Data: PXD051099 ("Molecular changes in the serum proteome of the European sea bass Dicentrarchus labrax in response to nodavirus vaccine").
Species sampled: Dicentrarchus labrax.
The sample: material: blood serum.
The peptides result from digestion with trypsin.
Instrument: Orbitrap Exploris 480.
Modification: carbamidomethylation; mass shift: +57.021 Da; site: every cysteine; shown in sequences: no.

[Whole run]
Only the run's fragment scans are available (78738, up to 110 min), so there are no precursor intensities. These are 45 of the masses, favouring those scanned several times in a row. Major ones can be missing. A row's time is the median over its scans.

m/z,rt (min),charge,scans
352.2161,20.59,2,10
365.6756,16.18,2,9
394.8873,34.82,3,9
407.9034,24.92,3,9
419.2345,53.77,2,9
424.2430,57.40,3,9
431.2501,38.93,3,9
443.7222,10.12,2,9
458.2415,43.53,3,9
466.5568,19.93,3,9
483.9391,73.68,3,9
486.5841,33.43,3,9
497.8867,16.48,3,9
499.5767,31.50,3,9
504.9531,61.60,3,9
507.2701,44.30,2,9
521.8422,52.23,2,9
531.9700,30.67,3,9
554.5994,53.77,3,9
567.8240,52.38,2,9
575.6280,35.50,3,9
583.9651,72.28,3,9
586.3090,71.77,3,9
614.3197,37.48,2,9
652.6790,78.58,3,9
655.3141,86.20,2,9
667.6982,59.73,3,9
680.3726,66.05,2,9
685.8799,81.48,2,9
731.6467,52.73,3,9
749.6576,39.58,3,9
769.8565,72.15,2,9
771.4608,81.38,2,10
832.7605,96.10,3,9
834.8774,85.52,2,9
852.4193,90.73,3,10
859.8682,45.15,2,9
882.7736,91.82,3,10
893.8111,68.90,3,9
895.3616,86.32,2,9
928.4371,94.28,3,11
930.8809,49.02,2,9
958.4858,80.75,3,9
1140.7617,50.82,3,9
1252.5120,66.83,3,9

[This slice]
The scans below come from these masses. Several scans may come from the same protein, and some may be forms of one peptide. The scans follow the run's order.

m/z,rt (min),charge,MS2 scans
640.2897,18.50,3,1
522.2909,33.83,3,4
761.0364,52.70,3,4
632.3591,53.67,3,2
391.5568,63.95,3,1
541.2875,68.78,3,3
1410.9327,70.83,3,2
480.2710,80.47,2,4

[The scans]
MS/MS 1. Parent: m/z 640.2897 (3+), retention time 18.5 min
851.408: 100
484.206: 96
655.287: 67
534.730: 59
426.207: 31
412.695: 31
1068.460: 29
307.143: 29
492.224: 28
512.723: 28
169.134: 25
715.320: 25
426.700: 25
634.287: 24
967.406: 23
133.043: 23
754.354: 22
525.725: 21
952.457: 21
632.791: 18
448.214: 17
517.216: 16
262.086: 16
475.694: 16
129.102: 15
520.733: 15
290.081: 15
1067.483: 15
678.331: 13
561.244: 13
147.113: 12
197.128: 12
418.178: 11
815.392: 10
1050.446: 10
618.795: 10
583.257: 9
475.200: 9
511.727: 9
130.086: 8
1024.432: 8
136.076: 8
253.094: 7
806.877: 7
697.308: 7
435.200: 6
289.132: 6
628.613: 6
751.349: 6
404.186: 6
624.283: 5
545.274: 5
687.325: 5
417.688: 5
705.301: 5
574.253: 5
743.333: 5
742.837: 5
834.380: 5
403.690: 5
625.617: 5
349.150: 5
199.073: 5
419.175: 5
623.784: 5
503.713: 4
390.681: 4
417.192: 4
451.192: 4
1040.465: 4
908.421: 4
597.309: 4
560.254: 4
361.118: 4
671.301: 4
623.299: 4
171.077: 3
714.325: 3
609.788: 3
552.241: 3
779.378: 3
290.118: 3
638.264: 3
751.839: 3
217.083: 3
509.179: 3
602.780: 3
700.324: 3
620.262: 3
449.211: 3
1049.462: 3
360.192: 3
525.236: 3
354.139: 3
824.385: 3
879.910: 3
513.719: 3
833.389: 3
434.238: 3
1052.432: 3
ID: none found

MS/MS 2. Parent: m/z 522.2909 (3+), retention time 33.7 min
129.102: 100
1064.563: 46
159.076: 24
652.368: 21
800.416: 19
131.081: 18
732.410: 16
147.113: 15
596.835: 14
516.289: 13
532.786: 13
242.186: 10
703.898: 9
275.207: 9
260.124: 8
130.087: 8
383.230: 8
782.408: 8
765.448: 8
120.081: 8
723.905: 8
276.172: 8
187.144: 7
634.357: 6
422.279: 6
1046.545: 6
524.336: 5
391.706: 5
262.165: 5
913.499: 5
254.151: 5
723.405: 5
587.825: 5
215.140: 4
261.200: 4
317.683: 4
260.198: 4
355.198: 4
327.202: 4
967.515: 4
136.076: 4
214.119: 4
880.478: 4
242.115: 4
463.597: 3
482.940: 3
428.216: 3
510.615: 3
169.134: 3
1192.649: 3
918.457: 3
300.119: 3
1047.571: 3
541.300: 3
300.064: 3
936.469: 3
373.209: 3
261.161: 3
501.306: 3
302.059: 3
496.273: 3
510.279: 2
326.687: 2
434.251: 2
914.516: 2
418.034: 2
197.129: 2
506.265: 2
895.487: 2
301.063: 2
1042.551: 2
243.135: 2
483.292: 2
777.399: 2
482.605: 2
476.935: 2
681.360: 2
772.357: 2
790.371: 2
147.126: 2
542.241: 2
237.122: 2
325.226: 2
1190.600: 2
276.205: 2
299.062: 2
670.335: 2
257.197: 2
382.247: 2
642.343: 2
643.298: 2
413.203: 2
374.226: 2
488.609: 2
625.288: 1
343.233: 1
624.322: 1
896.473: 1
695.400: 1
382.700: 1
ID: TGTLKPSDLETFKK
Confidence: 99%
Close rivals: none
Peak assignments: y1-H2O (129.10), y9 (1064.56), b2 (159.08), y5 (652.37), b8 (800.42), a2 (131.08), y13++ (732.41), y1 (147.11), y10++ (596.84), precursor-H2O+++ (516.29), y9++ (532.79), internal LK (242.19), y12++ (703.90), y2 (275.21), b3 (260.12), y1-NH3 (130.09), y6++ (383.23), b8-H2O (782.41), y6 (765.45), imm F (120.08), y13-NH3++ (723.91), internal FK (276.17), internal TL-CO (187.14), y5-H2O (634.36), y3 (422.28), y9-H2O (1046.55), b8-H2O++ (391.71), y4++ (262.17), b9 (913.50), y13-H2O++ (723.41), y10-H2O++ (587.83), internal TL (215.14), y5-H2O++ (317.68), b4-H2O (355.20), y8 (967.52), y7 (880.48), b3-H2O (242.12), internal KPSD (428.22), y10 (1192.65), internal PSD (300.12), b4 (373.21), b5 (501.31), y5++ (326.69), internal TL-H2O (197.13), internal ETFK (506.27), b9-H2O (895.49), b10 (1042.55), internal LE (243.14), b5-H2O (483.29), internal TLK-H2O (325.23), y2-H2O (257.20), internal PSDLET (643.30), internal PSDL (413.20), y6-H2O++ (374.23), y13+++ (488.61), internal TLK (343.23), b9-NH3 (896.47)

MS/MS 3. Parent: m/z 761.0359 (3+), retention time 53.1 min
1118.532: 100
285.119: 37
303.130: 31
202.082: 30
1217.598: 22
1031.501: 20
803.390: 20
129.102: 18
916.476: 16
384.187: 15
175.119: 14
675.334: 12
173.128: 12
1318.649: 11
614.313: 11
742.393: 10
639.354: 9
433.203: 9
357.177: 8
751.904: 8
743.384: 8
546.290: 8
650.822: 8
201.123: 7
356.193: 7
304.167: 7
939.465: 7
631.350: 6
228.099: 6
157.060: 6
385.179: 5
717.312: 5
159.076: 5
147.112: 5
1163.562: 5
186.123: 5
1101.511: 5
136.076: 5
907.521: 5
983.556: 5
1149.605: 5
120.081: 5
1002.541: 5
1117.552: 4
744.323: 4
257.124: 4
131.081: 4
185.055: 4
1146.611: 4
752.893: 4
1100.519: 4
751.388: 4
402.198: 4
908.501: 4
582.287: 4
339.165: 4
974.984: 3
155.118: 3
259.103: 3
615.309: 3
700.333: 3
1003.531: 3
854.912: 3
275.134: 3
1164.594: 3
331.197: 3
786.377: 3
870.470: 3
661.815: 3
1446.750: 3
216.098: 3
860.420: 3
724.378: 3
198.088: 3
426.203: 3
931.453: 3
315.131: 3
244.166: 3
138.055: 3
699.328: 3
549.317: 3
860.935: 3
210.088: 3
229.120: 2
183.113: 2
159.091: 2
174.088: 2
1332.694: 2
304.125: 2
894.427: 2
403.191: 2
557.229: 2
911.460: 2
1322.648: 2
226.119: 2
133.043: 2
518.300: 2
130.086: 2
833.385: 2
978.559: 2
ID: ASSSAGTCLNWYLQKPGESPK
Confidence: 90%
Close rivals: none
Peak assignments: y1-H2O (129.10), y6 (614.31), y16++ (939.47), b3-H2O (228.10), b2 (159.08), y1 (147.11), imm Y (136.08), y9 (983.56), a2 (131.08), y10 (1146.61), y17++ (974.98), y3 (331.20), y8 (870.47), y12 (1446.75), y14++ (860.42), b4-H2O (315.13), y2 (244.17), imm W (159.09), y11 (1332.69), imm C(cam) (133.04), y1-NH3 (130.09)

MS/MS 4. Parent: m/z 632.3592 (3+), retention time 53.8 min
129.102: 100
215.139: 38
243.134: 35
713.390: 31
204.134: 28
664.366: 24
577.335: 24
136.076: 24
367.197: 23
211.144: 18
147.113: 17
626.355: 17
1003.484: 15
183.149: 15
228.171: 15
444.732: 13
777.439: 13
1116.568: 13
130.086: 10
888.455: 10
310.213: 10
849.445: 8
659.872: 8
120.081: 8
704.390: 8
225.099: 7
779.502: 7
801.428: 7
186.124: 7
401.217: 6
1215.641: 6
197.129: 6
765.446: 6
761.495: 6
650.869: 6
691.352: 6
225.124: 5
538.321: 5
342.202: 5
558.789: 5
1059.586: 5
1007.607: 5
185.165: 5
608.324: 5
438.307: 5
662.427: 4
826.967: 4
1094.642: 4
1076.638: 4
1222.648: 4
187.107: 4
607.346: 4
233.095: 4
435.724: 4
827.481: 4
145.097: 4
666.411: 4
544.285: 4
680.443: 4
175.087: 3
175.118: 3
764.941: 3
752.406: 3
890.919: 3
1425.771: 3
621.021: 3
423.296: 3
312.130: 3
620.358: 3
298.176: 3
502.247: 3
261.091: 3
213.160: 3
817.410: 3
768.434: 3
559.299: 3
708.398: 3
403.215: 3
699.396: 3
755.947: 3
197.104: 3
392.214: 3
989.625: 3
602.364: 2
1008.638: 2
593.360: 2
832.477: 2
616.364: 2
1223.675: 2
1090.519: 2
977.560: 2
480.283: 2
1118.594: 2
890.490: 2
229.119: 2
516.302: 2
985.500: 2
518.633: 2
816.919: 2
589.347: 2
ID: ELVKPLVLDSHSPIYGK
Confidence: 99%
Close rivals: none
Peak assignments: y1-H2O (129.10), a2 (215.14), b2 (243.13), y13++ (713.39), y2 (204.13), y6 (664.37), y5 (577.34), imm Y (136.08), y3 (367.20), internal PL (211.14), y1 (147.11), precursor-H2O+++ (626.36), y9 (1003.48), internal PL-CO (183.15), internal VK (228.17), y8++ (444.73), y14++ (777.44), y10 (1116.57), y1-NH3 (130.09), y8 (888.46), internal PLV (310.21), b12++ (659.87), y13-H2O++ (704.39), internal SH (225.10), b7 (779.50), y7 (801.43), y2-H2O (186.12), y7++ (401.22), y11 (1215.64), b14++ 13C (765.45), b7-H2O (761.50), b12-H2O++ (650.87), b2-H2O (225.12), internal PLVLD (538.32), b3 (342.20), y10++ (558.79), b9 (1007.61), internal LV-CO (185.17), y11++ (608.32), internal LVKP (438.31), b6-H2O (662.43), y15++ (826.97), b10 (1094.64), b10-H2O (1076.64), y2-NH3 (187.11), b11-H2O++ (607.35), y8-H2O++ (435.72), b14++ (764.94), y13 (1425.77), internal PLVL (423.30), internal SHS (312.13), internal SPI (298.18), y9++ (502.25), internal LV (213.16), y14-H2O++ (768.43), b13++ (708.40), b13-H2O++ (699.40), internal SH-CO (197.10), y7-H2O++ (392.21), y4 (480.28), internal LD (229.12), y16+++ (589.35)

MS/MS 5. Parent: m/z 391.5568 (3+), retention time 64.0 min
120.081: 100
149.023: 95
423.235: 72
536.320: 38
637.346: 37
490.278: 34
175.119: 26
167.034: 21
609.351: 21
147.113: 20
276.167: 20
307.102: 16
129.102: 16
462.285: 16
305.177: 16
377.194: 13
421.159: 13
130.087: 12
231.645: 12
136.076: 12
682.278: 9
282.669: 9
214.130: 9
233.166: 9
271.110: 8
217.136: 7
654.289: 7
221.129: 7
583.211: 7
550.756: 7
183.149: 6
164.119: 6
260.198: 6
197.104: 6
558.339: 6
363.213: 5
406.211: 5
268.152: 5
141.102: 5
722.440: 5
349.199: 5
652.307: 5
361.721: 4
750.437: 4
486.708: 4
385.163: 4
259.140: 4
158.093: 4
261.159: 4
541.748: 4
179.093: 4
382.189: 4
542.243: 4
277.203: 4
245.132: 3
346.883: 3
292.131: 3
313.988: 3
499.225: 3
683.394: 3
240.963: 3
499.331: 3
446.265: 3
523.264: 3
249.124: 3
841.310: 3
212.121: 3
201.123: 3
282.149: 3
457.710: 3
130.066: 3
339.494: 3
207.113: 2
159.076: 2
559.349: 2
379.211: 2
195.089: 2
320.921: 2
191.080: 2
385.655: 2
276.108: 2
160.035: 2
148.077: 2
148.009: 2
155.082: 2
ID: GRYLFLFTR
Confidence: 99%
Close rivals: none
Peak assignments: imm F (120.08), y3 (423.24), y4 (536.32), b5 (637.35), b4 (490.28), y1 (175.12), a5 (609.35), y2 (276.17), a4 (462.29), b3 (377.19), imm Y (136.08), b2 (214.13), internal LF-CO (233.17), internal FT-CO (221.13), b2-NH3 (197.10), y3-NH3 (406.21), a6 (722.44), a3 (349.20), b6 (750.44), y2-NH3 (259.14), y1-NH3 (158.09), internal LF (261.16), y5 (683.39), internal FT (249.12), y3++ (212.12)

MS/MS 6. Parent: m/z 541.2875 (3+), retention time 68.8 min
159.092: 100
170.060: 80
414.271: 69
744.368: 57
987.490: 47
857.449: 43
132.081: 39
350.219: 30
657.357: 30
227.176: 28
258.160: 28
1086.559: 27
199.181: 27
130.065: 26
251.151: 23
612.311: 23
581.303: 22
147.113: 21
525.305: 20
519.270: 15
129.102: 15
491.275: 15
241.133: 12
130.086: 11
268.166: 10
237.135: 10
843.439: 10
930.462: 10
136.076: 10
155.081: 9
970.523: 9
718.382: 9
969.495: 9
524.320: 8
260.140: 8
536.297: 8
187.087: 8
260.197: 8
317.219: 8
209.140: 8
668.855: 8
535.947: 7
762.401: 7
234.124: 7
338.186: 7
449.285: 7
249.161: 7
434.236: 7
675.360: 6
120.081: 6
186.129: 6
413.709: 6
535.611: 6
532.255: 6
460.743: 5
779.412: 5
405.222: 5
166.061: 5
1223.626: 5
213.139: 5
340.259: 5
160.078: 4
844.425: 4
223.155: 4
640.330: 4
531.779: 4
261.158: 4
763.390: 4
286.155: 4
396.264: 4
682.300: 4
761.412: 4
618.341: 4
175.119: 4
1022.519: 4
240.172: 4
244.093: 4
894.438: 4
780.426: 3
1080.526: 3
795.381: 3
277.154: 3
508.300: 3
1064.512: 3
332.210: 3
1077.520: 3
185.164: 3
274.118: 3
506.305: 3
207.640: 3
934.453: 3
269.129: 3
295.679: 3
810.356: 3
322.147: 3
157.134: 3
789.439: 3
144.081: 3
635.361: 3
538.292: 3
ID: WVLHVGSWDQPGLK
Confidence: 99%
Close rivals: none
Peak assignments: imm W (159.09), y4 (414.27), y9 (987.49), internal VLH (350.22), y6 (657.36), a2 (258.16), y10 (1086.56), internal LH (251.15), y11++ (612.31), y1 (147.11), y5-NH3 (525.31), y1-H2O (129.10), y1-NH3 (130.09), internal PGL (268.17), internal HV (237.14), y7 (843.44), y8 (930.46), internal PG (155.08), y13++ (718.38), b4 (536.30), y2 (260.20), y3 (317.22), internal HV-CO (209.14), y12++ (668.86), precursor-NH3+++ 13C (535.95), internal VLHV (449.29), y7-NH3++ (413.71), precursor-NH3+++ (535.61), b7 (779.41), y11 (1223.63), internal LH-CO (223.16), y6-NH3 (640.33), b2 (286.16), y4-H2O (396.26), b7-H2O (761.41), internal DQ (244.09), b9 (1080.53), a4 (508.30), internal SW (274.12), y4++ (207.64), b5 (635.36)

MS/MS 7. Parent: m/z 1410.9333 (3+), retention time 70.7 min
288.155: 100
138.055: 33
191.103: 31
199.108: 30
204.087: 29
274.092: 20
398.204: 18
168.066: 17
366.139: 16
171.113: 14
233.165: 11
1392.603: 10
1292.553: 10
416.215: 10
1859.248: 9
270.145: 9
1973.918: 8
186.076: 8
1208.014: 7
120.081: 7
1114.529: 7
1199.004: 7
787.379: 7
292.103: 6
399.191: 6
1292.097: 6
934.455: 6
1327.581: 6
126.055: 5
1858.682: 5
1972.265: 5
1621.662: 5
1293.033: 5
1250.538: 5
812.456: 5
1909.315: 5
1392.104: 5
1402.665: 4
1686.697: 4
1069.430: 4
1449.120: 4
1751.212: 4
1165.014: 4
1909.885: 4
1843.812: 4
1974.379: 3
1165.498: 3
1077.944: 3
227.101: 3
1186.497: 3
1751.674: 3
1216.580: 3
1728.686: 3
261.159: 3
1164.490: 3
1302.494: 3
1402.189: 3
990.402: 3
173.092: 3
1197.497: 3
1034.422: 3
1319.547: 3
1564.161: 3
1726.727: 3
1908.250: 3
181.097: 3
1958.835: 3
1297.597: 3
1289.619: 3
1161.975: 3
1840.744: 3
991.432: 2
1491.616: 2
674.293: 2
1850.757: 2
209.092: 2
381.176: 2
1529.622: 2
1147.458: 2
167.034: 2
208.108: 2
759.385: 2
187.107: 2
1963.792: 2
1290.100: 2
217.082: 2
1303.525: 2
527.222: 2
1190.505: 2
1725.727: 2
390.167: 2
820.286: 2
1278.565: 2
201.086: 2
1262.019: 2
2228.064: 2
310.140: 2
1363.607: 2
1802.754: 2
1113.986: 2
ID: FLPEYHFGGSDLCSDDRETTSPAAENTEDEETDVQPTA
Confidence: 90%
Close rivals: none
Peak assignments: y3 (288.16), y2 (191.10), internal PT (199.11), y4-H2O (398.20), internal PT-CO (171.11), a2 (233.17), b25++ 13C (1392.60), y4 (416.22), y3-H2O (270.15), b21++ (1208.01), imm F (120.08), b21-H2O++ (1199.00), b6 (787.38), y4-NH3 (399.19), b7 (934.46), b24++ (1327.58), b29++ (1621.66), b11 (1250.54), b25++ (1392.10), b26++ (1449.12), internal PE (227.10), b2 (261.16), b20++ (1164.49), b17-NH3++ (990.40), y2-H2O (173.09), b28++ (1564.16), b15 13C (1726.73), internal PT-H2O (181.10), b16 (1840.74), internal PEYHF (674.29), internal PE-H2O (209.09), a6 (759.39), b35-NH3++ (1963.79), internal TD (217.08), internal PEYH (527.22), b15 (1725.73), internal PEY (390.17), internal AE (201.09), b19++ (1113.99)

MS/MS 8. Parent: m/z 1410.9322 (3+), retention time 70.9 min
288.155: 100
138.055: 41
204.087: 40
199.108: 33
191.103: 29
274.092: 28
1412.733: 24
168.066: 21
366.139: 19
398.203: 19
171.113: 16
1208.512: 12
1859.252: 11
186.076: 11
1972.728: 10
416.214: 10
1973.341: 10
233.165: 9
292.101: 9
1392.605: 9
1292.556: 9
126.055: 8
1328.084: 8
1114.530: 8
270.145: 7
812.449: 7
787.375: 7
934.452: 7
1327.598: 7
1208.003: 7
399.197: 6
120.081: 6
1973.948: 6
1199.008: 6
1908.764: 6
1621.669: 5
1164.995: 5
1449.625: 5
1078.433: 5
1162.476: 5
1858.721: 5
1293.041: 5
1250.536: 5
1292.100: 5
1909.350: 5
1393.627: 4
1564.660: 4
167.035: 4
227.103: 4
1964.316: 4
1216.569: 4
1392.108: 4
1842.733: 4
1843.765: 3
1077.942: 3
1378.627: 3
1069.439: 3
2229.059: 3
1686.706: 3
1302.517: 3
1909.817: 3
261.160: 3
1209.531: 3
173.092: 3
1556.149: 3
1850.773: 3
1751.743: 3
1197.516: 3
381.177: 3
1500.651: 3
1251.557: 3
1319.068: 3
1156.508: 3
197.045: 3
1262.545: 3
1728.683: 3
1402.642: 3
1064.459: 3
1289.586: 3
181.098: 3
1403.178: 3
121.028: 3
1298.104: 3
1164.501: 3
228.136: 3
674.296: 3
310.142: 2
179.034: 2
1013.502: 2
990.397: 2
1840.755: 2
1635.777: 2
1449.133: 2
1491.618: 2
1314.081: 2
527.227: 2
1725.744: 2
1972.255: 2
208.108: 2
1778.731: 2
The same precursor as scan 7 and at about the same time. The peaks in common include scan 7's b21++, b24++, b25++, b26++, b29++, y2, y3 and y4.
ID: FLPEYHFGGSDLCSDDRETTSPAAENTEDEETDVQPTA
Confidence: 90%
Close rivals: none
Peak assignments: y3 (288.16), y2 (191.10), y4-H2O (398.20), b21++ 13C (1208.51), y4 (416.21), a2 (233.17), b25++ 13C (1392.61), y3-H2O (270.15), b6 (787.38), b7 (934.45), b24++ (1327.60), b21++ (1208.00), imm F (120.08), b21-H2O++ (1199.01), b29++ (1621.67), b20++ 13C (1165.00), b26++ 13C (1449.63), b11 (1250.54), b25++ (1392.11), y24-NH3++ (1302.52), b2 (261.16), y2-H2O (173.09), b24-NH3++ (1319.07), b20++ (1164.50), internal PEYHF (674.30), b17-NH3++ (990.40), b16 (1840.76), b26++ (1449.13), internal PEYH (527.23), b15 (1725.74)

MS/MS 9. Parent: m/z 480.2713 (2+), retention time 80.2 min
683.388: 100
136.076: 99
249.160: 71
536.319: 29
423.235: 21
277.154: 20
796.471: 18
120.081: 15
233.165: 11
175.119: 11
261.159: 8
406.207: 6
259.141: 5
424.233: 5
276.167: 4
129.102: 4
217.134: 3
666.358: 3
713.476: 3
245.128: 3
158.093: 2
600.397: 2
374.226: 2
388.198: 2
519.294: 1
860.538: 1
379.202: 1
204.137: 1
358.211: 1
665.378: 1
Relative to scan 5, this peptide measures about 213.12 Da lighter. Recurring here: that scan's y1, y2, y3, y4 and y5. Shifted by that mass: that scan's b4 to 277.15 (b2 here).
ID: YLFLFTR
Confidence: 98%
Close rivals: none
Peak assignments: y5 (683.39), imm Y (136.08), a2 (249.16), y4 (536.32), y3 (423.24), b2 (277.15), y6 (796.47), imm F (120.08), internal LF-CO (233.17), y1 (175.12), internal LF (261.16), b2-H2O (259.14), y2 (276.17), y1-NH3 (158.09), b4-H2O (519.29), y5-H2O (665.38)

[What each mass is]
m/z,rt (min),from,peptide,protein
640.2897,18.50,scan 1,unassigned,-
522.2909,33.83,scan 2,TGTLKPSDLETFKK,Uncharacterized protein (A0A8P4G7J1)
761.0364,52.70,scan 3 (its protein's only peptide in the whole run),ASSSAGTCLNWYLQKPGESPK,Ig-like domain-containing protein (A0A8C4ECW4) (rests on one peptide)
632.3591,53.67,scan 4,ELVKPLVLDSHSPIYGK,Uncharacterized protein (A0A8P4G7J1)
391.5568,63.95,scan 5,GRYLFLFTR,Uncharacterized protein (A0A8P4G7J1)
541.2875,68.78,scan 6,WVLHVGSWDQPGLK,Uncharacterized protein (A0A8P4G7J1)
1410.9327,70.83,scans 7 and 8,FLPEYHFGGSDLCSDDRETTSPAAENTEDEETDVQPTA,Uncharacterized protein (A0A8P4G7J1)
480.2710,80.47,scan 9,YLFLFTR,Uncharacterized protein (A0A8P4G7J1)

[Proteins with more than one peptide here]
- Scans 2, 4, 5, 6, 7, 8 and 9: 6 peptides of Uncharacterized protein (LOC127375721, A0A8P4G7J1). These scans cover residues 25-55, 144-166 and 173-210 of its 211 residues.